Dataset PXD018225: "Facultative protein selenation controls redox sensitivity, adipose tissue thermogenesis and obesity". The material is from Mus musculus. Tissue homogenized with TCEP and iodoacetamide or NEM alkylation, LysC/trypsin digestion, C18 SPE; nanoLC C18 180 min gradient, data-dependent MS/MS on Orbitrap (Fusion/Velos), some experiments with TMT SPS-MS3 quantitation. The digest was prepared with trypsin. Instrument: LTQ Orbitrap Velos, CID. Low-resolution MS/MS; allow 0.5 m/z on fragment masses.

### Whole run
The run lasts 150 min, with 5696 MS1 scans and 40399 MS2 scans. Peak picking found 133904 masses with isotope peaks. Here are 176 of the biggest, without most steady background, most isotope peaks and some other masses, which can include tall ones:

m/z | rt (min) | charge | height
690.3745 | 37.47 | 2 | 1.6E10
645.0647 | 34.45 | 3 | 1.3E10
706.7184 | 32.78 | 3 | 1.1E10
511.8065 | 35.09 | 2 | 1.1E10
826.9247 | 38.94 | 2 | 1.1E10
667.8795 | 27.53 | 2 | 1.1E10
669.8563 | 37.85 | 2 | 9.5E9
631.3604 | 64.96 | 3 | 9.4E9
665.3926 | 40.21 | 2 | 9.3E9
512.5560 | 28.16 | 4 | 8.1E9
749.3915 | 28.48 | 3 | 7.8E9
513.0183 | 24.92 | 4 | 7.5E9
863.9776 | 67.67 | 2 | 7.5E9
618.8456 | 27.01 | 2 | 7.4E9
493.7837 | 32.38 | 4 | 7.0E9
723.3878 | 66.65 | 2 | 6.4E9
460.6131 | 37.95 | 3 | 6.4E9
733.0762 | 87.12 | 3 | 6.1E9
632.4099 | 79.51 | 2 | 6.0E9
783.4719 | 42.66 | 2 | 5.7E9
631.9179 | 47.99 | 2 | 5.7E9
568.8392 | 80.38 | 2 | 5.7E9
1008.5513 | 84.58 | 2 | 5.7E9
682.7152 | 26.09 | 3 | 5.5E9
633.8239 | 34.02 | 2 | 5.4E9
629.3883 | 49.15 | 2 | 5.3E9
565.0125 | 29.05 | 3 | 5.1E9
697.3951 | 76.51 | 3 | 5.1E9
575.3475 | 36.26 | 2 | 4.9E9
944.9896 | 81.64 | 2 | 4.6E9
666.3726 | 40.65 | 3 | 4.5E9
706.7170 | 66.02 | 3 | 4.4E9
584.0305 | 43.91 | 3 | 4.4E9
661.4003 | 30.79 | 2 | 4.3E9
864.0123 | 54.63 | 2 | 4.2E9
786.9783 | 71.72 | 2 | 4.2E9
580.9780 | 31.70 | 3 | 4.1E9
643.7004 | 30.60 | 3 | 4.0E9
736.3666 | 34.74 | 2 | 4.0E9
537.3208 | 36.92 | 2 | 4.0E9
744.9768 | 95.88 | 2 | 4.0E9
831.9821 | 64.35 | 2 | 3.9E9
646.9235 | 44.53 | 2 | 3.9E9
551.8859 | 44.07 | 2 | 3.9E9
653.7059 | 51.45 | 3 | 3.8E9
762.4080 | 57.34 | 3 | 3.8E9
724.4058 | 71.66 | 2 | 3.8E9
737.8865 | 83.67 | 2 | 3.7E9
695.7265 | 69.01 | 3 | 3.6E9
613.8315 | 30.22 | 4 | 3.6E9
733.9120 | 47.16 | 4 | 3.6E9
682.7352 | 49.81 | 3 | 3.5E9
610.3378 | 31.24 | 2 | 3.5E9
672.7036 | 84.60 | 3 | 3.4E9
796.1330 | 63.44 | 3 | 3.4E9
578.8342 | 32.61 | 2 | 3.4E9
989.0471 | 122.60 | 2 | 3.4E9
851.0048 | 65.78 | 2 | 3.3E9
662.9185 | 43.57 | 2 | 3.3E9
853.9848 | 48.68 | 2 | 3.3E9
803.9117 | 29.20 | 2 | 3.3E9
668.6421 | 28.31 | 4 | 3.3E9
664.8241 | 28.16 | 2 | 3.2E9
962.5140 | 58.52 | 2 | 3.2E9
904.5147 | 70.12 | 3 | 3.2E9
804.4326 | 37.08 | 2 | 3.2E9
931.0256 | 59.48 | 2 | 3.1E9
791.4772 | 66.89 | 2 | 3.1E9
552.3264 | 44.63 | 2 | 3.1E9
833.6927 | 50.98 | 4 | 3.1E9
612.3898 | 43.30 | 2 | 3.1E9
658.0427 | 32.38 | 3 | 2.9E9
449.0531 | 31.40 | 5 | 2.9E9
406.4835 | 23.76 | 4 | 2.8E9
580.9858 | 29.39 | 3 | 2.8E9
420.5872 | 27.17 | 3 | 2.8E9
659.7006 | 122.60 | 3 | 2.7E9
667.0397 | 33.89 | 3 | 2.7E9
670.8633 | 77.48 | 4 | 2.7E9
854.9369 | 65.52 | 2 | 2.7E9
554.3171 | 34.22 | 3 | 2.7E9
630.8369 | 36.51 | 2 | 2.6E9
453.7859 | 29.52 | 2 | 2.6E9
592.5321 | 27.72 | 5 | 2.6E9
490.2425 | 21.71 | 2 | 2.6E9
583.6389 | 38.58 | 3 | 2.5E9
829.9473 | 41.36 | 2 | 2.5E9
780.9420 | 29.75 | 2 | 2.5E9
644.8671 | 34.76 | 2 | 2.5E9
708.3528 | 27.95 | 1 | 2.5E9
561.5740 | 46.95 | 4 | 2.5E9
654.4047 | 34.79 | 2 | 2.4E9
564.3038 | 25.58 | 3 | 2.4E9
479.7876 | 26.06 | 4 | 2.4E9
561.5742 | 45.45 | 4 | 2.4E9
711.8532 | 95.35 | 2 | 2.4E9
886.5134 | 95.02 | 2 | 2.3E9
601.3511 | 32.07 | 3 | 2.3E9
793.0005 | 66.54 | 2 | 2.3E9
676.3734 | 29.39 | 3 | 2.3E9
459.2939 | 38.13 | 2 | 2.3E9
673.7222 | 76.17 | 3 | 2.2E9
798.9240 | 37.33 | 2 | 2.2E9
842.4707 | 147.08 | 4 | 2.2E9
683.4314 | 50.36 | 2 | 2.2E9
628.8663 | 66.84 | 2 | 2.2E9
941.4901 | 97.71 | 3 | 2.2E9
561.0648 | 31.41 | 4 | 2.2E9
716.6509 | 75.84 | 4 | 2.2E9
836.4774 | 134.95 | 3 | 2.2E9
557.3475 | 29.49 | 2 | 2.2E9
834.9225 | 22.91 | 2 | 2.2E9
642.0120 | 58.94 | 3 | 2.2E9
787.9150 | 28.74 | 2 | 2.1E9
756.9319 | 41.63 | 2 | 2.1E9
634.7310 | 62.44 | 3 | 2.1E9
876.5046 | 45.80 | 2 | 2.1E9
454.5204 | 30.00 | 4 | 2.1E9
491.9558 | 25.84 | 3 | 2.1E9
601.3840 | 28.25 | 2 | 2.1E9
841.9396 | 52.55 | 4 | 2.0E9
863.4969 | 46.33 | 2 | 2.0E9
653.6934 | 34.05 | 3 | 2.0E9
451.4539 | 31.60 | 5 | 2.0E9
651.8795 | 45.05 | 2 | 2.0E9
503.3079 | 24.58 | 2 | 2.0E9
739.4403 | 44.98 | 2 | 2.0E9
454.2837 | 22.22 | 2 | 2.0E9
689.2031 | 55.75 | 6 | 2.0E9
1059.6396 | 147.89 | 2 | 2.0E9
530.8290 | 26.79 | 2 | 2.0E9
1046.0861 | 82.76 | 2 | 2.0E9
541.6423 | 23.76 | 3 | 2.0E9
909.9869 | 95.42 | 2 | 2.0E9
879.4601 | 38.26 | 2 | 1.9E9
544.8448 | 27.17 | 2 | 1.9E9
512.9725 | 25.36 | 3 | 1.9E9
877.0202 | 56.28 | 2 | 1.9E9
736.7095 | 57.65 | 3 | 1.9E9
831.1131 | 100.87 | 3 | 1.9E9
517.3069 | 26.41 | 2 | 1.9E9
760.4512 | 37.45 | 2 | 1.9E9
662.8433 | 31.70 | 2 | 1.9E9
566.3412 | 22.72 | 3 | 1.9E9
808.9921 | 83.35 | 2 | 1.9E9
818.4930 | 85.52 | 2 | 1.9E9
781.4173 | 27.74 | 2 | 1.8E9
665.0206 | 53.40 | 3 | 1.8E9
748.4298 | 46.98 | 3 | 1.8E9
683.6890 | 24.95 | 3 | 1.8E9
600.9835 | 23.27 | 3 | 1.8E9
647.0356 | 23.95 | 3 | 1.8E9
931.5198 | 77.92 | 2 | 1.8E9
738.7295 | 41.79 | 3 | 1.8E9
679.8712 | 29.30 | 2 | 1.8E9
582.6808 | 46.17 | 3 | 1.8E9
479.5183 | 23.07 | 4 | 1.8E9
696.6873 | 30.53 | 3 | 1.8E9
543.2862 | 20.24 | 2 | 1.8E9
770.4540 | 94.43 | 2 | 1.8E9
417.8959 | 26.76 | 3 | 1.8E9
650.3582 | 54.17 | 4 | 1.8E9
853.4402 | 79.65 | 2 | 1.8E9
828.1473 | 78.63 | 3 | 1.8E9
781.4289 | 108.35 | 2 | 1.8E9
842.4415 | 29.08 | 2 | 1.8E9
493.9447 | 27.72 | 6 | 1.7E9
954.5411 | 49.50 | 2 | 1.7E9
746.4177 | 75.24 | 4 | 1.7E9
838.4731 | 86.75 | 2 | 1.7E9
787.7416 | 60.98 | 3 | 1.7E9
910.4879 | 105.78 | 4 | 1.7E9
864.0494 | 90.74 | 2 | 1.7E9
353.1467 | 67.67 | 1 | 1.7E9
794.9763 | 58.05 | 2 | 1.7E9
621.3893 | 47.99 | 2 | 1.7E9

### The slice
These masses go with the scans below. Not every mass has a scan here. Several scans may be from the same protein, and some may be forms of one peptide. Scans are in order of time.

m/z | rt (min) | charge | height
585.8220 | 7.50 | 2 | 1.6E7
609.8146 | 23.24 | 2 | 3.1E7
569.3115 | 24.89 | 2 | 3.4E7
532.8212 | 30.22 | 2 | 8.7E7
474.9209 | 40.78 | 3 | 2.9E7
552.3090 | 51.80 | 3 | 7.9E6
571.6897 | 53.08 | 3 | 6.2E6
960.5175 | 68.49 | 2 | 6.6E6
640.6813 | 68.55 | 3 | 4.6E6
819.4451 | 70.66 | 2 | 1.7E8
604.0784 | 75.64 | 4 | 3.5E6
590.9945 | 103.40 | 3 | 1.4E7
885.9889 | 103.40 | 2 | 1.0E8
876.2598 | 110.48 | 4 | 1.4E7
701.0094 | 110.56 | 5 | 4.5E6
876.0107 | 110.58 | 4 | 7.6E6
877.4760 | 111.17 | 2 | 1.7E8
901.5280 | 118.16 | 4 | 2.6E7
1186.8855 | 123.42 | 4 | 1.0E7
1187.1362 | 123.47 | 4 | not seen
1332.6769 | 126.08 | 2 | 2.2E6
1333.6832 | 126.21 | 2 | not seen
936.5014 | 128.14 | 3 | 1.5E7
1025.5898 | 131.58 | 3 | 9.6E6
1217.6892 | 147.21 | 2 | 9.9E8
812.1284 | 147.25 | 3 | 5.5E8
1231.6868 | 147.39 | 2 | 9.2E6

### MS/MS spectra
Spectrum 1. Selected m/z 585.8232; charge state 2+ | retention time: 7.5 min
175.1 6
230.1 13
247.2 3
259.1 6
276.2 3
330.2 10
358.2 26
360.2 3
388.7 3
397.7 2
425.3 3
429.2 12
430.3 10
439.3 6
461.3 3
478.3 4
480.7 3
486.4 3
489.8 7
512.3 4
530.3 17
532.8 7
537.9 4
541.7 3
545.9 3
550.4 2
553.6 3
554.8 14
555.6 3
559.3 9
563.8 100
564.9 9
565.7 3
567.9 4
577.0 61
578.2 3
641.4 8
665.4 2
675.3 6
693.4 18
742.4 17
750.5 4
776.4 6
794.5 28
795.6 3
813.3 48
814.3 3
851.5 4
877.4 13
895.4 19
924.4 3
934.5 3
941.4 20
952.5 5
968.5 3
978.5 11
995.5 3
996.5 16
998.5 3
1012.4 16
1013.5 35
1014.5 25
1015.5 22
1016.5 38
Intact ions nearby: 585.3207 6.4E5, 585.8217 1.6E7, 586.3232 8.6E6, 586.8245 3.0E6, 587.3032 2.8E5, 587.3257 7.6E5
Sequence: [TMT6plex]-QATYTTTR (secure, 99%)
Fragment assignments:
| m/z | ion |
|---|---|
| 175.1 | y1 |
| 259.1 | y2-NH3 |
| 276.2 | y2 |
| 330.2 | a1 |
| 358.2 | b1 |
| 360.2 | y3-NH3 |
| 429.2 | b2 |
| 461.3 | y4-NH3 |
| 478.3 | y4 |
| 512.3 | b3-H2O |
| 530.3 | b3 |
| 577.0 | precursor-H2O^2 |
| 641.4 | y5 |
| 665.4 | a4 |
| 675.3 | b4-H2O |
| 693.4 | b4 |
| 742.4 | y6 |
| 776.4 | b5-H2O |
| 794.5 | b5 |
| 795.6 | b5+i |
| 813.3 | y7 |
| 814.3 | y7+i |
| 877.4 | b6-H2O |
| 895.4 | b6 |
| 968.5 | a7 |
| 978.5 | b7-H2O |
| 996.5 | b7 |

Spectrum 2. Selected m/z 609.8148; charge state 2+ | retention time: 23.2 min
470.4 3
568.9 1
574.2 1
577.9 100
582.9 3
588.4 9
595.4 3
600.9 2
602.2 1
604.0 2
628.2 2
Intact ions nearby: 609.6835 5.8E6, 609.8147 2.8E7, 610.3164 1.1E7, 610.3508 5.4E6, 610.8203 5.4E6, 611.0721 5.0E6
Sequence: [TMT6plex]-GC[Nethylmaleimide]IPTM[Oxidation]AR (uncertain, 60%); other (uncertain, 40%)
Fragment assignments: nothing assigned

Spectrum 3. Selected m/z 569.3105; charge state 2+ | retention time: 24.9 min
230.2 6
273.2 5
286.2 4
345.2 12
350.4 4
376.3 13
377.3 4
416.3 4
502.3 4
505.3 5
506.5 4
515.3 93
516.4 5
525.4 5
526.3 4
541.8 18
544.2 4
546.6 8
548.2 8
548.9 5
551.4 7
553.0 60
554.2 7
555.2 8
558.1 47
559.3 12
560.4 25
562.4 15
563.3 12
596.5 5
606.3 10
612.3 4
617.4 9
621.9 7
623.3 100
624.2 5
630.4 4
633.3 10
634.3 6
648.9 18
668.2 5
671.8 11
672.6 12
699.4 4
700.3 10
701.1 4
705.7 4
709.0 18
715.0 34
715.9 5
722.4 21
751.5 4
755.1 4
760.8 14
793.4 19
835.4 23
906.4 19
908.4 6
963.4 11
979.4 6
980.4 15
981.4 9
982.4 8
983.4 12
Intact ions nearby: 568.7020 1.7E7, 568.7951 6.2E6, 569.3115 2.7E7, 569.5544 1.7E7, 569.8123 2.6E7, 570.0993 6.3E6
Sequence: [TMT6plex]-DYDVLAGR (secure, 99%)
Fragment assignments:
| m/z | ion |
|---|---|
| 286.2 | y3-NH3 |
| 345.2 | b1 |
| 416.3 | y4 |
| 515.3 | y5 |
| 516.4 | y5+i |
| 560.4 | precursor-H2O^2 |
| 606.3 | b3-NH3 |
| 612.3 | y6-H2O |
| 623.3 | b3 |
| 624.2 | b3+i |
| 630.4 | y6 |
| 722.4 | b4 |
| 793.4 | y7 |
| 835.4 | b5 |
| 906.4 | b6 |
| 963.4 | b7 |

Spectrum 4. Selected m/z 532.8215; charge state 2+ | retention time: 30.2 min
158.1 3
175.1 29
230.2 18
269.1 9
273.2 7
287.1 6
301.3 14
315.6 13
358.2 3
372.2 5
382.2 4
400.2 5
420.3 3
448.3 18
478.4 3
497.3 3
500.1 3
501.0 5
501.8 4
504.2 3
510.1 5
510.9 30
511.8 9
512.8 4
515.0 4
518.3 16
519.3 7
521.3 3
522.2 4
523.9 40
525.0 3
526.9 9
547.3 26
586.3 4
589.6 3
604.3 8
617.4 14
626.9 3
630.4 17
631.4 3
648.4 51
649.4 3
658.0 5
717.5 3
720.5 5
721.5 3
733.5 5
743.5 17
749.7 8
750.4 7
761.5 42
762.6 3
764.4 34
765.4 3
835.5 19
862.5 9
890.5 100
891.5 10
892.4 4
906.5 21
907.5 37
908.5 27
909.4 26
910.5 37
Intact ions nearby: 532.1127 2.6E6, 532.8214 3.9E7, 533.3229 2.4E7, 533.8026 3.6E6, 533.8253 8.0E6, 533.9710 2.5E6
Sequence: [TMT6plex]-AFVTLER (secure, 99%)
Fragment assignments:
| m/z | ion |
|---|---|
| 158.1 | y1-NH3 |
| 175.1 | y1 |
| 273.2 | a1 |
| 287.1 | y2-NH3 |
| 301.3 | b1 |
| 400.2 | y3-NH3 |
| 420.3 | a2 |
| 448.3 | b2 |
| 518.3 | y4 |
| 523.9 | precursor-H2O^2 |
| 547.3 | b3 |
| 617.4 | y5 |
| 630.4 | b4-H2O |
| 631.4 | b4-H2O+i |
| 648.4 | b4 |
| 649.4 | b4+i |
| 733.5 | a5 |
| 743.5 | b5-H2O |
| 761.5 | b5 |
| 762.6 | b5+i |
| 764.4 | y6 |
| 765.4 | y6+i |
| 862.5 | a6 |
| 890.5 | b6 |
| 891.5 | b6+i |

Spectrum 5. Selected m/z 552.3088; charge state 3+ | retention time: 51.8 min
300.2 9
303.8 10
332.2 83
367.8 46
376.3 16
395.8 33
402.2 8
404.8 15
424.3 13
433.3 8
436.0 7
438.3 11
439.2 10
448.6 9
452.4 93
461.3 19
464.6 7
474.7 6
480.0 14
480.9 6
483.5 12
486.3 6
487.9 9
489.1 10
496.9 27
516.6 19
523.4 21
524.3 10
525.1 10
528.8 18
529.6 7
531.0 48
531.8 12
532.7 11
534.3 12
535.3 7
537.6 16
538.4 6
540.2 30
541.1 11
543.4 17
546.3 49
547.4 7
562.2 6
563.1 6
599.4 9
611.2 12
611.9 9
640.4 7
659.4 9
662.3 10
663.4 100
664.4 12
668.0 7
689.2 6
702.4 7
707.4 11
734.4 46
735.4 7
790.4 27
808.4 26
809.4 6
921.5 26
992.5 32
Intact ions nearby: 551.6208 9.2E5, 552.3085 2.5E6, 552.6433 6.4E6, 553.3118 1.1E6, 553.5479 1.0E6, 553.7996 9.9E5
Sequence: [TMT6plex]-FGMAATLAGT[Dehydrated]M[Oxidation]K[TMT6plex] (probable, 90%)
Fragment assignments:
| m/z | ion |
|---|---|
| 303.8 | y3^2 |
| 332.2 | y4^2 |
| 367.8 | y5^2 |
| 376.3 | y1 |
| 395.8 | b6-H2O^2 |
| 404.8 | b6^2 |
| 424.3 | y6^2 |
| 452.4 | b7-H2O^2 |
| 461.3 | b7^2 |
| 474.7 | y7^2 |
| 487.9 | b8-H2O^2 |
| 496.9 | b8^2 |
| 523.4 | y2 |
| 524.3 | y2+i |
| 663.4 | y4 |
| 664.4 | y4+i |
| 707.4 | b5 |
| 734.4 | y5 |
| 735.4 | y5+i |
| 790.4 | b6-H2O |
| 808.4 | b6 |
| 809.4 | b6+i |
| 921.5 | b7 |
| 992.5 | b8 |

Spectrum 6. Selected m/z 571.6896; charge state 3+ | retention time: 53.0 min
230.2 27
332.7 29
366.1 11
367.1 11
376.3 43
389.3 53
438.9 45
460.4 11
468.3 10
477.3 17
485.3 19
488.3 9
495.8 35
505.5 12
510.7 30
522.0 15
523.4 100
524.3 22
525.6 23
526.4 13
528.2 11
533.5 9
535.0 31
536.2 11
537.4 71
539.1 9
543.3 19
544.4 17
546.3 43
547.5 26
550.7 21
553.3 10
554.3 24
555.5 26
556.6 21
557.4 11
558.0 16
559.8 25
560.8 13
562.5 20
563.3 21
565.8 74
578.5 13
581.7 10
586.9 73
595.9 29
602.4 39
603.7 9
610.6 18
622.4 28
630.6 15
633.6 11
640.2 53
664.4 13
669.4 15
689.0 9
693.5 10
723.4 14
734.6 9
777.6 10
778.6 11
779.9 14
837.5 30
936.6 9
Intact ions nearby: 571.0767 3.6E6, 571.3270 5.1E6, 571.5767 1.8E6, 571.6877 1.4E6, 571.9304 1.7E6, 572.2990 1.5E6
Sequence: [TMT6plex]-LSPHLVNTVFK[TMT6plex] (secure, 99%)
Fragment assignments:
| m/z | ion |
|---|---|
| 332.7 | b4^2 |
| 376.3 | y1 |
| 389.3 | b5^2 |
| 438.9 | b6^2 |
| 495.8 | b7^2 |
| 523.4 | y2 |
| 524.3 | y2+i |
| 525.6 | y7^2 |
| 537.4 | b8-H2O^2 |
| 546.3 | b8^2 |
| 565.8 | precursor-H2O^3 |
| 586.9 | b9-H2O^2 |
| 595.9 | b9^2 |
| 622.4 | y3 |
| 664.4 | b4 |
| 669.4 | b10^2 |
| 723.4 | y4 |
| 837.5 | y5 |
| 936.6 | y6 |

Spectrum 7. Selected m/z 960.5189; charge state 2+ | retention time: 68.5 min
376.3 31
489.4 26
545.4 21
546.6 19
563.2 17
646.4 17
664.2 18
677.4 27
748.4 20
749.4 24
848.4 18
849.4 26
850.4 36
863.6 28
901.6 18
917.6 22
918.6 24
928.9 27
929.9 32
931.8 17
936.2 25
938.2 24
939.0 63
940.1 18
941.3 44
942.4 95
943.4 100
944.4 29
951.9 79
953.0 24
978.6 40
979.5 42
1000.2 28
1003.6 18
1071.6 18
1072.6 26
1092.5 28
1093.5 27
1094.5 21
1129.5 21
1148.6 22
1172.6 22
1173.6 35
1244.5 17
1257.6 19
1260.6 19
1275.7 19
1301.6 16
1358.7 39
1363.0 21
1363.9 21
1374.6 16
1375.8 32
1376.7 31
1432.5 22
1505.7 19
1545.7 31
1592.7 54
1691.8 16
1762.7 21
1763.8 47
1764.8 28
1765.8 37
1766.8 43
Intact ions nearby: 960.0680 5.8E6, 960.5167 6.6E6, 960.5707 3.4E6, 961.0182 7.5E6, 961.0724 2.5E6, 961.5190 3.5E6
Sequence: [TMT6plex]-VSFTYDETAGMLK[TMT6plex] (secure, 98%)
Fragment assignments:
| m/z | ion |
|---|---|
| 376.3 | y1 |
| 489.4 | y2 |
| 545.4 | b3-H2O |
| 563.2 | b3 |
| 646.4 | b4-H2O |
| 664.2 | b4 |
| 677.4 | y4 |
| 748.4 | y5 |
| 849.4 | y6 |
| 942.4 | b6 |
| 951.9 | precursor-H2O^2 |
| 978.6 | y7 |
| 1071.6 | b7 |
| 1172.6 | b8 |

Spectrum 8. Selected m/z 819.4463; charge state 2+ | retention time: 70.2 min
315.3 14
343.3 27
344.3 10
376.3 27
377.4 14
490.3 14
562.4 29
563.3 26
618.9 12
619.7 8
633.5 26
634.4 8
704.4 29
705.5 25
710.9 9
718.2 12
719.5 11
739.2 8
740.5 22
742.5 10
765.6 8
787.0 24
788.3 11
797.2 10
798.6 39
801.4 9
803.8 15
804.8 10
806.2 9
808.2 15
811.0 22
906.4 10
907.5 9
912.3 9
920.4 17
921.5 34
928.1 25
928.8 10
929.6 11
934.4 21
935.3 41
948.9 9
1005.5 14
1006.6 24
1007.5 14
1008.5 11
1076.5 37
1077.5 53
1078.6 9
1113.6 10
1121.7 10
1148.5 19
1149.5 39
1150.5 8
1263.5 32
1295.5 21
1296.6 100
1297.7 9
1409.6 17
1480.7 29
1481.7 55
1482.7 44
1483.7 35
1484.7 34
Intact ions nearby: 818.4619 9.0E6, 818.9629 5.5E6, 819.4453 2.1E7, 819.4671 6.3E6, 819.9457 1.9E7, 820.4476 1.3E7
Sequence: [TMT6plex]-IFC[Nethylmaleimide]SEAAWK[TMT6plex] (secure, 99%)
Fragment assignments:
| m/z | ion |
|---|---|
| 315.3 | a1 |
| 343.3 | b1 |
| 376.3 | y1 |
| 490.3 | b2 |
| 562.4 | y2 |
| 633.5 | y3 |
| 634.4 | y3+i |
| 704.4 | y4 |
| 920.4 | y6 |
| 934.4 | b5 |
| 1005.5 | b6 |
| 1076.5 | b7 |
| 1148.5 | y7 |
| 1295.5 | y8 |

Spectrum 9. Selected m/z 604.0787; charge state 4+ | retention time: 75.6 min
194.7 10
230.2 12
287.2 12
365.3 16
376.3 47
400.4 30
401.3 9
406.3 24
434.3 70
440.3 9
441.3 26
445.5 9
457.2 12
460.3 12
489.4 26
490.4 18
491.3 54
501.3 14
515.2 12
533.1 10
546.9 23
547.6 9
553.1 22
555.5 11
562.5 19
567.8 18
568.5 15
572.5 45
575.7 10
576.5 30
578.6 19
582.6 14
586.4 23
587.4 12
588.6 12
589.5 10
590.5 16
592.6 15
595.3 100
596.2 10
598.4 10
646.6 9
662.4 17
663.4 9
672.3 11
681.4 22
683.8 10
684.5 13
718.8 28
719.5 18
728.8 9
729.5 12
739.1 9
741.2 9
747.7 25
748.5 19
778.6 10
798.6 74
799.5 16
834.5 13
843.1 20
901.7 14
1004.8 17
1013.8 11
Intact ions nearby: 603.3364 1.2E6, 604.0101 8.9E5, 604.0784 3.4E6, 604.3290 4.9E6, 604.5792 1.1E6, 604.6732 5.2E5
Sequence: [TMT6plex]-GLPPSHTQFDFVELLDGRR (secure, 99%)
Fragment assignments:
| m/z | ion |
|---|---|
| 287.2 | b1 |
| 400.4 | b2 |
| 401.3 | b2+i |
| 460.3 | b7^2 |
| 553.1 | y9^2 |
| 572.5 | y14-H2O^3 |
| 576.5 | b4-H2O |
| 681.4 | b5 |
| 728.8 | b11^2 |
| 729.5 | y6 |
| 778.6 | b12^2 |
| 798.6 | y13^2 |
| 843.1 | b13^2 |
| 1013.8 | b16^2 |

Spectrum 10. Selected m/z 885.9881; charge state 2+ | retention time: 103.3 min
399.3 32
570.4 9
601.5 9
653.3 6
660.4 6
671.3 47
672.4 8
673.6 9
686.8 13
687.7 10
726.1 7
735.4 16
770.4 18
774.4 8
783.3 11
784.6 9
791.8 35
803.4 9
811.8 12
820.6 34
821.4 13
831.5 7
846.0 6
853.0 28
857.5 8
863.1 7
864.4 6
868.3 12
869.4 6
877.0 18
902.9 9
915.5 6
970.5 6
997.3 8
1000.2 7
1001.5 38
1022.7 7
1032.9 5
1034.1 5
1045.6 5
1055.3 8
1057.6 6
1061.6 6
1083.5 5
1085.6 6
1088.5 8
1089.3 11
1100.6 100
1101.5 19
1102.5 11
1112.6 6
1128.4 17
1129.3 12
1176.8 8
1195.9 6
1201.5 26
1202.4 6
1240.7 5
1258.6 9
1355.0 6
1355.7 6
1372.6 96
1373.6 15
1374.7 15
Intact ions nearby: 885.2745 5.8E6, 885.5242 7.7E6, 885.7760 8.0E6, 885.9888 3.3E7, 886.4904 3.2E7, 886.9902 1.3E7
Sequence: [TMT6plex]-AMVENGGLVTGNPLGI (secure, 99%)
Fragment assignments:
| m/z | ion |
|---|---|
| 399.3 | y4 |
| 570.4 | y6 |
| 653.3 | y7-H2O |
| 660.4 | b4 |
| 671.3 | y7 |
| 672.4 | y7+i |
| 770.4 | y8 |
| 774.4 | b5 |
| 803.4 | a6 |
| 877.0 | precursor-H2O^2 |
| 1001.5 | b8 |
| 1083.5 | b9-NH3 |
| 1100.6 | b9 |
| 1101.5 | b9+i |
| 1201.5 | b10 |
| 1202.4 | b10+i |
| 1258.6 | b11 |
| 1372.6 | b12 |
| 1373.6 | b12+i |

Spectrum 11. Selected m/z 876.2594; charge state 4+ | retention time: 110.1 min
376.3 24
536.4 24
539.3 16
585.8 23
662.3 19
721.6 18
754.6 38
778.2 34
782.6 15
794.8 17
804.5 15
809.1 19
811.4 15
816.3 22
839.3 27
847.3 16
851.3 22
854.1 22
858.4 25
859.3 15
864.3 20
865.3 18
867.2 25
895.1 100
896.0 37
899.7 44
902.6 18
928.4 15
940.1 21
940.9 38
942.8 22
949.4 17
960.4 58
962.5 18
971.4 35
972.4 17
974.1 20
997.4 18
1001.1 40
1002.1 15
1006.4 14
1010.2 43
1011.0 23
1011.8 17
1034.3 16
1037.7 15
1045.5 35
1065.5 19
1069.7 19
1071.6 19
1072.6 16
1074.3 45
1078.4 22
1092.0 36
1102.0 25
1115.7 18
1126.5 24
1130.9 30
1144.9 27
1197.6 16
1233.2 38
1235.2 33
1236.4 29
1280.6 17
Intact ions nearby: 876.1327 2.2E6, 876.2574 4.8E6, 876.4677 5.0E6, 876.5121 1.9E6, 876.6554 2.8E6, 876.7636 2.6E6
Sequence: [TMT6plex]-LLLANGMEVALQTEPHLLAGTVNPTVGK[TMT6plex]R at M+1 (favoured, 75%); other (outside chance, 25%)
Fragment assignments:
| m/z | ion |
|---|---|
| 721.6 | y12^2 |
| 754.6 | b5 |
| 778.2 | y13^2 or y20^3 |
| 811.4 | b6 |
| 854.1 | y22^3 |
| 895.1 | y15^2 |
| 974.1 | b16^2 |
| 1010.2 | y17^2 |
| 1071.6 | b8 |
| 1072.6 | b8+i |
| 1074.3 | y18^2 |
| 1130.9 | y19^2 |
| 1280.6 | y22^2 |

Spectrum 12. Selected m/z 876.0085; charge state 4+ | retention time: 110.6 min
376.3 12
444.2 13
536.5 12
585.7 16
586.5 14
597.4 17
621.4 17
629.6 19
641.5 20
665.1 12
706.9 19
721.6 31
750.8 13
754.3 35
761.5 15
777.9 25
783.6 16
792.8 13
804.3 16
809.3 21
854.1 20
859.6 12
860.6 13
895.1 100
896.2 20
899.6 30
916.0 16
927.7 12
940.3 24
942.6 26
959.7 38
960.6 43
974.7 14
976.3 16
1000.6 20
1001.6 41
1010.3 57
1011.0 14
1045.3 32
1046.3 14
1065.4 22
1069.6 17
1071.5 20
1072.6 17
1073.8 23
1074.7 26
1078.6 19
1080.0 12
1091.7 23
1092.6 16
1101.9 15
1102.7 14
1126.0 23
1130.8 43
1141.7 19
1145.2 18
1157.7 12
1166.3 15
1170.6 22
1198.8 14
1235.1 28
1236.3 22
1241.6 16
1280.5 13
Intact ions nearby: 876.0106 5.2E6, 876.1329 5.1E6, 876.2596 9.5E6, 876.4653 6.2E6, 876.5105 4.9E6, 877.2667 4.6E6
Sequence: [TMT6plex]-LLLANGMEVALQTEPHLLAGTVNPTVGK[TMT6plex]R (secure, 99%)
Fragment assignments:
| m/z | ion |
|---|---|
| 629.6 | y10^2 |
| 665.1 | y11^2 |
| 721.6 | y12^2 |
| 754.3 | y19^3 or b5 |
| 777.9 | y13^2 or y20^3 |
| 854.1 | y22^3 |
| 895.1 | y15^2 |
| 942.6 | b7 |
| 959.7 | y16^2 |
| 1000.6 | y7 |
| 1010.3 | y17^2 |
| 1071.5 | b8 |
| 1130.8 | y19^2 |
| 1166.3 | y20^2 |
| 1170.6 | b9 |
| 1241.6 | b10 |
| 1280.5 | y22^2 |

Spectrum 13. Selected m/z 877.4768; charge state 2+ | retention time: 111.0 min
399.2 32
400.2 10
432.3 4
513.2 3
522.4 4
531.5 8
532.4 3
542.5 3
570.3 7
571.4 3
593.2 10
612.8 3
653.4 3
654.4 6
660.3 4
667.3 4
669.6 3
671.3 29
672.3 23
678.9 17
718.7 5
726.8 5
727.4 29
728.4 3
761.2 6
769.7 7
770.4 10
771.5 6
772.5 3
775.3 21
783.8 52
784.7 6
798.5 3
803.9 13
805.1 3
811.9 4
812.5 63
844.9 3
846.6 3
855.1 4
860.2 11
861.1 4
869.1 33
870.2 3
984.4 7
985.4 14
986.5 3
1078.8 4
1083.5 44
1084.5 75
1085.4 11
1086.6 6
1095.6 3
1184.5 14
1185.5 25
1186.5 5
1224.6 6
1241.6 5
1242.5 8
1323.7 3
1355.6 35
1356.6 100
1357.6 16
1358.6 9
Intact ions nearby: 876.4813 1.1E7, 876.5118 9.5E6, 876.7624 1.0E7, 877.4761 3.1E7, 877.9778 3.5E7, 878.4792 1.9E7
Relative to scan 10, the neutral mass is about 17.02 Da lighter. The peaks in common include that scan's b4, y4, y6, y7 and y8. Moved by the same mass: scan 10's b8 to 984.4, b9 to 1083.5, b10 to 1184.5, b11 to 1241.6, b12 to 1355.6.
Sequence: [TMT6plex]-AMVEN[Ammonia-loss]GGLVTGNPLGI (favoured, 70%); other (outside chance, 30%)
Fragment assignments:
| m/z | ion |
|---|---|
| 399.2 | y4 |
| 400.2 | y4+i |
| 432.3 | b2 |
| 531.5 | b3 |
| 532.4 | b3+i |
| 570.3 | y6 |
| 571.4 | y6+i |
| 653.4 | y7-H2O |
| 654.4 | y7-NH3 |
| 660.3 | b4 |
| 671.3 | y7 |
| 770.4 | y8 |
| 771.5 | y8+i |
| 984.4 | b8 |
| 1083.5 | b9 |
| 1184.5 | b10 |
| 1224.6 | b11-NH3 |
| 1241.6 | b11 |
| 1355.6 | b12 |

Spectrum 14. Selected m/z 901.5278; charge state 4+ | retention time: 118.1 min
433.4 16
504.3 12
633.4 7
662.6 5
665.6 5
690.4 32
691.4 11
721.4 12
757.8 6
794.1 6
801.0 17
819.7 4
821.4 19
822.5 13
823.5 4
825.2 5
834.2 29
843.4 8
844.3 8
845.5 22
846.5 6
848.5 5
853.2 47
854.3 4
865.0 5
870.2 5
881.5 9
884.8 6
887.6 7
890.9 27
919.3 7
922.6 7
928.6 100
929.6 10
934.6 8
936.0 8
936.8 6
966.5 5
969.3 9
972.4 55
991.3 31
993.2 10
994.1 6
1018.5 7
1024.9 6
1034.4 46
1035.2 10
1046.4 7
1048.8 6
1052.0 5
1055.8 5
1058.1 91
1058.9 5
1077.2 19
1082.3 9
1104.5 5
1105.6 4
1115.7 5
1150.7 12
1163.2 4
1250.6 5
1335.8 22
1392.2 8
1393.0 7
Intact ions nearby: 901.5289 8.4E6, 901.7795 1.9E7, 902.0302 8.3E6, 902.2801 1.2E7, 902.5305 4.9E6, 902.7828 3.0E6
Sequence: [TMT6plex]-GK[TMT6plex]ELTGLGN[Deamidated]ALK[TMT6plex]NPFGNVGLLMGEAGK[TMT6plex] (favoured, 65%); [TMT6plex]-GK[TMT6plex]ELTGLGNALK[TMT6plex]N[Deamidated]PFGNVGLLMGEAGK[TMT6plex] (outside chance, 10%); other (outside chance, 25%)
The fragments leave the site open.
Fragment assignments for the leading candidate:
| m/z | ion |
|---|---|
| 433.4 | y2 |
| 504.3 | y3 |
| 633.4 | y4 |
| 690.4 | y5 |
| 691.4 | y5+i |
| 801.0 | b17^3 or y14-H2O^2 |
| 821.4 | y6 |
| 822.5 | y6+i |
| 853.2 | b19^3 |
| 890.9 | b20^3 |
| 928.6 | b21^3 |
| 934.6 | y7 |
| 936.0 | b12^2 |
| 972.4 | b22^3 |
| 991.3 | b23^3 |
| 993.2 | b13^2 |
| 1034.4 | b24^3 |
| 1058.1 | b25^3 |
| 1104.5 | y9 |
| 1105.6 | y9+i |
| 1392.2 | b21^2 |

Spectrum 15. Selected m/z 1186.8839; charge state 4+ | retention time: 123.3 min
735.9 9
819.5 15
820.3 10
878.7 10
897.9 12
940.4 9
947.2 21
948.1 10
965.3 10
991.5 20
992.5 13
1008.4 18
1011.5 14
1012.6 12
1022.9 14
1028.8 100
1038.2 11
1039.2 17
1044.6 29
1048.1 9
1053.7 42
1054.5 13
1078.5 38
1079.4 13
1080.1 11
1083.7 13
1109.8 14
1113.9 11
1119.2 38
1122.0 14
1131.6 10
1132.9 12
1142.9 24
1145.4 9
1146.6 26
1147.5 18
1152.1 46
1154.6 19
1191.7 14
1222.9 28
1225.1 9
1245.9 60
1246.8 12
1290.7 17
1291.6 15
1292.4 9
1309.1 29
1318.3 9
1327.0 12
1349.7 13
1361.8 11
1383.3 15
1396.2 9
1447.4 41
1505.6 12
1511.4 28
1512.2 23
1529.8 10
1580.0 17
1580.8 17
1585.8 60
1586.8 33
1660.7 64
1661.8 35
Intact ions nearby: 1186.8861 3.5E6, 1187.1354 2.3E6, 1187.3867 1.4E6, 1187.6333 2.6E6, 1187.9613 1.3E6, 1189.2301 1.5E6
Sequence: [TMT6plex]-GPIWQEAPQLPVDPHRDTILSAIEQHPVVVISGDTGC[Nethylmaleimide]GK[TMT6plex] at M+1 (favoured, 80%); [TMT6plex]-GPIWQEAPQLPVDPHRDTILSAIEQ[Deamidated]HPVVVISGDTGC[Nethylmaleimide]GK[TMT6plex] (outside chance, 5%); other (outside chance, 15%)
Fragment assignments for the leading candidate:
| m/z | ion |
|---|---|
| 819.5 | y5 |
| 940.4 | b6 |
| 991.5 | y7 |
| 992.5 | y7+i |
| 1011.5 | b7 |
| 1028.8 | y26^3 |
| 1053.7 | b26^3 |
| 1078.5 | y8 |
| 1079.4 | y8+i |
| 1083.7 | b17^2 |
| 1119.2 | b28^3 |
| 1152.1 | b29^3 |
| 1191.7 | y9 |
| 1222.9 | b31^3 |
| 1290.7 | y10 or b21^2 |
| 1349.7 | b10 |
| 1447.4 | b24^2 |
| 1511.4 | b25^2 |
| 1580.0 | b26^2 |
| 1585.8 | y13 |
| 1586.8 | y13+i |
| 1660.7 | b13 |
| 1661.8 | b13+i |

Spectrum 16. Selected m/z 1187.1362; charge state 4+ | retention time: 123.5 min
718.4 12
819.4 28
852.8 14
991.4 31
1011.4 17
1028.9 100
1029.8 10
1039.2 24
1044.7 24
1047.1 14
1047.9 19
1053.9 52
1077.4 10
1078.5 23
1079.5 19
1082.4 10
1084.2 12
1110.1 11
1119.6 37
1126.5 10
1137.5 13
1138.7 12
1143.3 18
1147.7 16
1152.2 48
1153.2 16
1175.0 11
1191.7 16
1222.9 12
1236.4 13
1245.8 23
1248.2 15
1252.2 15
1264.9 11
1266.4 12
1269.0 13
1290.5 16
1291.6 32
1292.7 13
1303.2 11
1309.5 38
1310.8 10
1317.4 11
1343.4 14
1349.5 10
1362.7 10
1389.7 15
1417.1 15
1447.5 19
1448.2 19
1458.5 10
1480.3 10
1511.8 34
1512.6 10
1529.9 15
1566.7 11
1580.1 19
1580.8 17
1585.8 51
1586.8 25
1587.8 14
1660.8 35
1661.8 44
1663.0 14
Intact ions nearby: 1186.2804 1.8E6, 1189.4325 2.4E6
Sequence: [TMT6plex]-GPIWQEAPQLPVDPHRDTILSAIEQHPVVVISGDTGC[Nethylmaleimide]GK[TMT6plex] at M+2 (probable, 85%); other (outside chance, 15%)
Fragment assignments:
| m/z | ion |
|---|---|
| 718.4 | y4 |
| 819.4 | y5 |
| 991.4 | y7 |
| 1028.9 | y26^3 |
| 1047.1 | y17^2 |
| 1053.9 | b26^3 |
| 1078.5 | y8 |
| 1079.5 | y8+i |
| 1152.2 | b29^3 |
| 1191.7 | y9 |
| 1317.4 | b22-H2O^2 |
| 1389.7 | y11 |
| 1447.5 | b24^2 |
| 1511.8 | b25^2 |
| 1580.1 | b26^2 |
| 1585.8 | y13 |
| 1586.8 | y13+i |
| 1660.8 | b13 |
| 1661.8 | b13+i |

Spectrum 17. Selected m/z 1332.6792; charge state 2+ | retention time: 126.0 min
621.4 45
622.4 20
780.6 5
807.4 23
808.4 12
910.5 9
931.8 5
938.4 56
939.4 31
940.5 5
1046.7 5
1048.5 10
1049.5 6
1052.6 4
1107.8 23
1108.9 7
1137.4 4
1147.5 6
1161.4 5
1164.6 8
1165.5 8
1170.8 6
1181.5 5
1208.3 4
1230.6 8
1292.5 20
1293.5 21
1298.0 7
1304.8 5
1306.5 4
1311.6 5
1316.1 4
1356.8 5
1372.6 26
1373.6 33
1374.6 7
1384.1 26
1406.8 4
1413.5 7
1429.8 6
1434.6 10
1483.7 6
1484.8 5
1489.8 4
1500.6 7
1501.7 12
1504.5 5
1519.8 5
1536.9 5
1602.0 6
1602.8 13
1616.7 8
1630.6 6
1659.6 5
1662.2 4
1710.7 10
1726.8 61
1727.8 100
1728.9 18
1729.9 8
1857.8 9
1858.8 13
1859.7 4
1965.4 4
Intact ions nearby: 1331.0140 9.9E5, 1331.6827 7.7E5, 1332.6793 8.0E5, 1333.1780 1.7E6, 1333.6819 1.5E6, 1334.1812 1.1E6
Sequence: [TMT6plex]-IYDWMPEQPNIFQVEQLER (probable, 90%)
Fragment assignments:
| m/z | ion |
|---|---|
| 621.4 | b3 |
| 622.4 | b3+i |
| 807.4 | b4 |
| 808.4 | b4+i |
| 910.5 | a5 |
| 938.4 | b5 |
| 939.4 | b5+i |
| 1048.5 | y8 |
| 1049.5 | y8+i |
| 1164.6 | b7 |
| 1292.5 | b8 |
| 1372.6 | y11 |
| 1483.7 | y12-NH3 |
| 1484.8 | y12-NH3+i |
| 1500.6 | y12 |
| 1616.7 | b11 |
| 1726.8 | y14 |
| 1857.8 | y15 |

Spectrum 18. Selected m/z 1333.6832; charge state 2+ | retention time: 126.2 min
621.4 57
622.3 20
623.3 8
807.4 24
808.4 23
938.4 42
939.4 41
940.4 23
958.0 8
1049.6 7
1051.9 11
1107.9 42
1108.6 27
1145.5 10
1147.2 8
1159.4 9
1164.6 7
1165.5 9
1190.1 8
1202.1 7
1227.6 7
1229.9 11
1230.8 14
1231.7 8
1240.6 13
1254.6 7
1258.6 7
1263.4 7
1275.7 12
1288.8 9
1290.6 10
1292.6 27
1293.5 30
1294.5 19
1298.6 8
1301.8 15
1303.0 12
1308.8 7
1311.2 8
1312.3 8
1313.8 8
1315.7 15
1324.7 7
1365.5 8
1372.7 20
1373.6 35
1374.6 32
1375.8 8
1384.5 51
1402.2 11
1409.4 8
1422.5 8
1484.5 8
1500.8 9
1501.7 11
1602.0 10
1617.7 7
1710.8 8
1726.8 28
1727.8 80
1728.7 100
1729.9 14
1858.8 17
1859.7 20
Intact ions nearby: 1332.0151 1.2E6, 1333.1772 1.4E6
Sequence: [TMT6plex]-IYDWMPEQPNIFQVEQ[Deamidated]LER at M+1 (outside chance, 20%); [TMT6plex]-IYDWMPEQPNIFQVEQLER at M+2 (outside chance, 20%); [TMT6plex]-IYDWMPEQPNIFQ[Deamidated]VEQLER at M+1 (outside chance, 15%); [TMT6plex]-IYDWMPEQPN[Deamidated]IFQVEQLER at M+1 (outside chance, 10%); other (outside chance, 35%)
A deamidated peptide is hard to tell from a heavier isotope of the unmodified one.
Fragment assignments for the leading candidate:
| m/z | ion |
|---|---|
| 621.4 | b3 |
| 622.3 | b3+i |
| 807.4 | b4 |
| 938.4 | b5 |
| 1049.6 | y8 |
| 1164.6 | b7 |
| 1258.6 | y10-H2O |
| 1292.6 | b8 |
| 1372.7 | b9-NH3 |
| 1373.6 | y11 |
| 1374.6 | y11+i |
| 1501.7 | y12 |
| 1710.8 | y14-NH3 |
| 1727.8 | y14 |
| 1728.7 | y14+i |
| 1858.8 | y15 |
| 1859.7 | y15+i |

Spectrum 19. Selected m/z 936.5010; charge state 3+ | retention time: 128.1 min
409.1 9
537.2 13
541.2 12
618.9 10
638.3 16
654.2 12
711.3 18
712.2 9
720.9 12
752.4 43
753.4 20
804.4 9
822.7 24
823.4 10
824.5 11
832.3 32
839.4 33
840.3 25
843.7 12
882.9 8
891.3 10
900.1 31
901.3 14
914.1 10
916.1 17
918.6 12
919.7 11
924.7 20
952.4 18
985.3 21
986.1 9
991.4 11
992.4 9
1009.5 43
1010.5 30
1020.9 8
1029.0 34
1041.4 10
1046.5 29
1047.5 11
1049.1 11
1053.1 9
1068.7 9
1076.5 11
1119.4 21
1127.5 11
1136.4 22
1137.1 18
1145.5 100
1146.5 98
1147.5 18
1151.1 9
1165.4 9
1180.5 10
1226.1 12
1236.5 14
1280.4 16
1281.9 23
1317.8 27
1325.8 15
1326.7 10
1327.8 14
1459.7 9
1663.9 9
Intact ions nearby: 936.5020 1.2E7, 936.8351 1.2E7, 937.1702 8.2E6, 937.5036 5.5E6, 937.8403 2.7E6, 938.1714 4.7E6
Sequence: [TMT6plex]-ELGAFGLQ[Deamidated]VPSELGGLGLSNTQYAR (favoured, 75%); other (outside chance, 25%)
Fragment assignments:
| m/z | ion |
|---|---|
| 409.1 | y3 |
| 537.2 | y4 |
| 618.9 | y12^2 |
| 638.3 | y5 |
| 720.9 | b12-H2O^2 |
| 752.4 | y6 |
| 753.4 | y6+i |
| 804.4 | b6 |
| 832.3 | y16^2 |
| 839.4 | y7 |
| 843.7 | b15^2 |
| 900.1 | b16^2 |
| 952.4 | y8 |
| 985.3 | b18^2 |
| 991.4 | y9-H2O |
| 1009.5 | y9 |
| 1010.5 | y9+i |
| 1029.0 | b19^2 |
| 1046.5 | b8 |
| 1047.5 | b8+i |
| 1076.5 | b20-H2O^2 |
| 1145.5 | b9 |
| 1236.5 | y12 |
| 1281.9 | b23^2 |

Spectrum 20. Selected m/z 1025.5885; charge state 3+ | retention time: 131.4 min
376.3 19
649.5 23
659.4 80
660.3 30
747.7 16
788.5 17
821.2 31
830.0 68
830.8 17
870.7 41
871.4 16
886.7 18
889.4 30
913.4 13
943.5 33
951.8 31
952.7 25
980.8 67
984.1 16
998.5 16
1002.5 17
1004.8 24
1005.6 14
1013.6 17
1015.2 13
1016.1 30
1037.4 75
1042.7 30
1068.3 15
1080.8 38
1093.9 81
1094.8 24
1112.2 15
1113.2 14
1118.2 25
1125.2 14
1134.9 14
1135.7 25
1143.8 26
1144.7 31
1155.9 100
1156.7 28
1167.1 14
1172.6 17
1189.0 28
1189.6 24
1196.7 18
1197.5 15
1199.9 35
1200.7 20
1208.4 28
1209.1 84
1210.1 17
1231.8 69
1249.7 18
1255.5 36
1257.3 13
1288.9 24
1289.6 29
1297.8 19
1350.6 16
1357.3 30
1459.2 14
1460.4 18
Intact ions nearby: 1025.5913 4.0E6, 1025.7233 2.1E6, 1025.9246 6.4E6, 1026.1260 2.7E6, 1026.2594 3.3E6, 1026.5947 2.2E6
Sequence: [TMT6plex]-TFVFSEK[TMT6plex]PVFVYGLLTEPGEK[TMT6plex] (secure, 99%)
Fragment assignments:
| m/z | ion |
|---|---|
| 376.3 | y1 |
| 649.5 | b7^2 |
| 659.4 | y4 |
| 660.3 | y4+i |
| 747.7 | b9^2 |
| 788.5 | y5 |
| 821.2 | b10^2 |
| 870.7 | b11^2 |
| 871.4 | y6-H2O |
| 889.4 | y6 |
| 951.8 | b12^2 |
| 980.8 | b13^2 |
| 1002.5 | y7 |
| 1037.4 | b14^2 |
| 1068.3 | y15^2 |
| 1093.9 | b15^2 |
| 1172.6 | y9 |
| 1199.9 | b17-H2O^2 |
| 1209.1 | b17^2 |
| 1249.7 | y18^2 |
| 1257.3 | b18^2 |
| 1297.8 | b7 |
| 1350.6 | b20^2 |

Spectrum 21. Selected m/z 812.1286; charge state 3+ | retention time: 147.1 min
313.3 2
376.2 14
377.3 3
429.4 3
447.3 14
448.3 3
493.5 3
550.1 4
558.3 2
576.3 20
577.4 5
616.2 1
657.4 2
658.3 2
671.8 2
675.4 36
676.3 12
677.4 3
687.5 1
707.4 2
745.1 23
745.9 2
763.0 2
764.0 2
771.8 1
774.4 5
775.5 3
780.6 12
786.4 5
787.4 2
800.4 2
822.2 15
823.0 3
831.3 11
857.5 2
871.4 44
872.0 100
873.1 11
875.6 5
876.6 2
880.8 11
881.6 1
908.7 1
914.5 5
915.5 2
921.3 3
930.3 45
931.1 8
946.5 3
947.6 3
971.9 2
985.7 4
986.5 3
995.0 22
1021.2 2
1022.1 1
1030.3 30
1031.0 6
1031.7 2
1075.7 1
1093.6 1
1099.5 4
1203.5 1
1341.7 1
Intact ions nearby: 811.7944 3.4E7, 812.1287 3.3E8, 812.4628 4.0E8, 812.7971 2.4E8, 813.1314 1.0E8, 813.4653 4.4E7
Sequence: [TMT6plex]-SGELAVQALDQFATVVEAK[TMT6plex] (secure, 99%)
Fragment assignments:
| m/z | ion |
|---|---|
| 376.2 | y1 |
| 377.3 | y1+i |
| 447.3 | y2 |
| 448.3 | y2+i |
| 550.1 | b9^2 |
| 576.3 | y3 |
| 577.4 | y3+i |
| 675.4 | y4 |
| 676.3 | y4+i |
| 745.1 | b12^2 |
| 774.4 | y5 |
| 775.5 | y5+i |
| 780.6 | b13^2 |
| 786.4 | b6 |
| 787.4 | b6+i |
| 822.2 | b14-H2O^2 |
| 831.3 | b14^2 |
| 857.5 | y6-H2O |
| 871.4 | b15-H2O^2 |
| 875.6 | y6 |
| 876.6 | y6+i |
| 880.8 | b15^2 |
| 914.5 | b7 |
| 915.5 | b7+i |
| 930.3 | b16^2 |
| 946.5 | y7 |
| 995.0 | b17^2 |
| 1030.3 | b18^2 |
| 1031.0 | y17^2 |
| 1341.7 | b11 |

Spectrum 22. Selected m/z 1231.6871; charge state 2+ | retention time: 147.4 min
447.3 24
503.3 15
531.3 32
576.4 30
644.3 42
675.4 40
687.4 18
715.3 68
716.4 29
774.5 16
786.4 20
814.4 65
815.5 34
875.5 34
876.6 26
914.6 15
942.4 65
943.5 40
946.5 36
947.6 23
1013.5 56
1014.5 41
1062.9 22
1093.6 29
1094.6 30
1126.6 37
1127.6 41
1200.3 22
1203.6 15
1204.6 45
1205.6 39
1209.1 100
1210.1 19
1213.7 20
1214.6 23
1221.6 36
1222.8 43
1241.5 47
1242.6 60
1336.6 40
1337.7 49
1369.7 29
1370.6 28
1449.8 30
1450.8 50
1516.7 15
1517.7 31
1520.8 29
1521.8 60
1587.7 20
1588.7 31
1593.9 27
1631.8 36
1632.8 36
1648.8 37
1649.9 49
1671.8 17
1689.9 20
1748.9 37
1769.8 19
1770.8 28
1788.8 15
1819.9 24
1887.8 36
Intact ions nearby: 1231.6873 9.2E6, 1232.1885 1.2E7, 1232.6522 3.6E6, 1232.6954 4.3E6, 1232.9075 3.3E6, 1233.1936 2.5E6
Against scan 21, the neutral mass is about 28.00 Da heavier. Recurring here: that scan's y2, y3, y4, y5, y6 and y7. Moved by the same mass: scan 21's b6 to 814.4, b7 to 942.4, b11 to 1369.7.
Sequence: [TMT6plex]-S[Formyl]GELAVQALDQFATVVEAK[TMT6plex] (probable, 85%); other (outside chance, 15%)
Fragment assignments:
| m/z | ion |
|---|---|
| 447.3 | y2 |
| 503.3 | a3 |
| 531.3 | b3 |
| 576.4 | y3 |
| 644.3 | b4 |
| 675.4 | y4 |
| 687.4 | a5 |
| 715.3 | b5 |
| 716.4 | b5+i |
| 774.5 | y5 |
| 786.4 | a6 |
| 814.4 | b6 |
| 815.5 | b6+i |
| 875.5 | y6 |
| 914.6 | a7 |
| 942.4 | b7 |
| 943.5 | b7+i |
| 946.5 | y7 |
| 947.6 | y7+i |
| 1013.5 | b8 |
| 1014.5 | b8+i |
| 1093.6 | y8 |
| 1126.6 | b9 |
| 1203.6 | y9-H2O |
| 1221.6 | y9 |
| 1222.8 | precursor-H2O^2 |
| 1241.5 | b10 |
| 1336.6 | y10 |
| 1369.7 | b11 |
| 1370.6 | b11+i |
| 1449.8 | y11 |
| 1516.7 | b12 |
| 1520.8 | y12 |
| 1587.7 | b13 |
| 1648.8 | y13 |
| 1671.8 | b14-NH3 |
| 1769.8 | b15-H2O |
| 1770.8 | b15-NH3 |

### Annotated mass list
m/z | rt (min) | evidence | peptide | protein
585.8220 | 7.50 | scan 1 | [TMT6plex]-QATYTTTR | Slc25a11
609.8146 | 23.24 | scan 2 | [TMT6plex]-GC[Nethylmaleimide]IPTM[Oxidation]AR (uncertain) | Slc25a11, if the peptide is right
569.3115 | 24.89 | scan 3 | [TMT6plex]-DYDVLAGR | Tenm4 (or a close relative)
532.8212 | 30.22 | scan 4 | [TMT6plex]-AFVTLER | Tenm4
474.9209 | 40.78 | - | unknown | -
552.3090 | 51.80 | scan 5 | [TMT6plex]-FGMAATLAGT[Dehydrated]M[Oxidation]K[TMT6plex] | Acadvl
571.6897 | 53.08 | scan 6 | [TMT6plex]-LSPHLVNTVFK[TMT6plex] | Micu3
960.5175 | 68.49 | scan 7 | [TMT6plex]-VSFTYDETAGMLK[TMT6plex] | Tenm4
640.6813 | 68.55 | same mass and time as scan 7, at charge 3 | [TMT6plex]-VSFTYDETAGMLK[TMT6plex] | Tenm4
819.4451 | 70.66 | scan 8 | [TMT6plex]-IFC[Nethylmaleimide]SEAAWK[TMT6plex] | Acadvl
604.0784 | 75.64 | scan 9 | [TMT6plex]-GLPPSHTQFDFVELLDGRR | Tenm4
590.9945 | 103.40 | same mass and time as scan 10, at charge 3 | [TMT6plex]-AMVENGGLVTGNPLGI | Acadvl
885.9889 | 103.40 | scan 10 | [TMT6plex]-AMVENGGLVTGNPLGI | Acadvl
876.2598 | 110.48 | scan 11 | [TMT6plex]-LLLANGMEVALQTEPHLLAGTVNPTVGK[TMT6plex]R at M+1 (uncertain) | Tenm4, if the peptide is right
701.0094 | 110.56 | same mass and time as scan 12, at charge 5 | [TMT6plex]-LLLANGMEVALQTEPHLLAGTVNPTVGK[TMT6plex]R | Tenm4
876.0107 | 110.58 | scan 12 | [TMT6plex]-LLLANGMEVALQTEPHLLAGTVNPTVGK[TMT6plex]R | Tenm4
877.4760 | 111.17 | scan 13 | [TMT6plex]-AMVEN[Ammonia-loss]GGLVTGNPLGI (uncertain) | Acadvl, if the peptide is right
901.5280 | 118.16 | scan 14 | [TMT6plex]-GK[TMT6plex]ELTGLGN[Deamidated]ALK[TMT6plex]NPFGNVGLLMGEAGK[TMT6plex] (uncertain) | Acadvl, if the peptide is right
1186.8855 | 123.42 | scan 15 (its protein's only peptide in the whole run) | [TMT6plex]-GPIWQEAPQLPVDPHRDTILSAIEQHPVVVISGDTGC[Nethylmaleimide]GK[TMT6plex] at M+1 (modification uncertain) | Dhx30 (rests on one peptide)
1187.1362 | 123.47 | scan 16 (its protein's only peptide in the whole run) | [TMT6plex]-GPIWQEAPQLPVDPHRDTILSAIEQHPVVVISGDTGC[Nethylmaleimide]GK[TMT6plex] at M+2 | Dhx30 (rests on one peptide)
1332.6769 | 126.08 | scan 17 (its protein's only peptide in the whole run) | [TMT6plex]-IYDWMPEQPNIFQVEQLER | Gpcpd1 (rests on one peptide)
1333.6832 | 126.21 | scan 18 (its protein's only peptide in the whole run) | [TMT6plex]-IYDWMPEQPNIFQVEQ[Deamidated]LER at M+1 (only a guess) | Gpcpd1, if the peptide is right (rests on one peptide)
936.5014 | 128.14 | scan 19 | [TMT6plex]-ELGAFGLQ[Deamidated]VPSELGGLGLSNTQYAR (uncertain) | Acadvl, if the peptide is right
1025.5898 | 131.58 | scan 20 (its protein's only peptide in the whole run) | [TMT6plex]-TFVFSEK[TMT6plex]PVFVYGLLTEPGEK[TMT6plex] | Sorl1 (rests on one peptide)
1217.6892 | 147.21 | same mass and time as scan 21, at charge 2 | [TMT6plex]-SGELAVQALDQFATVVEAK[TMT6plex] | Acadvl
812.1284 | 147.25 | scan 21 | [TMT6plex]-SGELAVQALDQFATVVEAK[TMT6plex] | Acadvl
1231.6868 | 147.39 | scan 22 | [TMT6plex]-S[Formyl]GELAVQALDQFATVVEAK[TMT6plex] | Acadvl

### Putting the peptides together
- Scans 3, 4, 7, 9 and 12: 5 peptides of Teneurin-4 (Tenm4, Q3UHK6). These scans cover residues 485-503, 1772-1800, 2032-2044, 2422-2429 and 2534-2540 of its 2771 residues. 1 of the peptides could also come from a close relative. Scan 11 may belong here too.
- Scans 5, 8, 10, 21 and 22: 4 peptides of Very long-chain specific acyl-CoA dehydrogenase, mitochondrial (Acadvl, P50544). These scans cover residues 343-354, 421-429, 533-551 and 641-656 of its 656 residues. Scans 13, 14 and 19 may belong here too.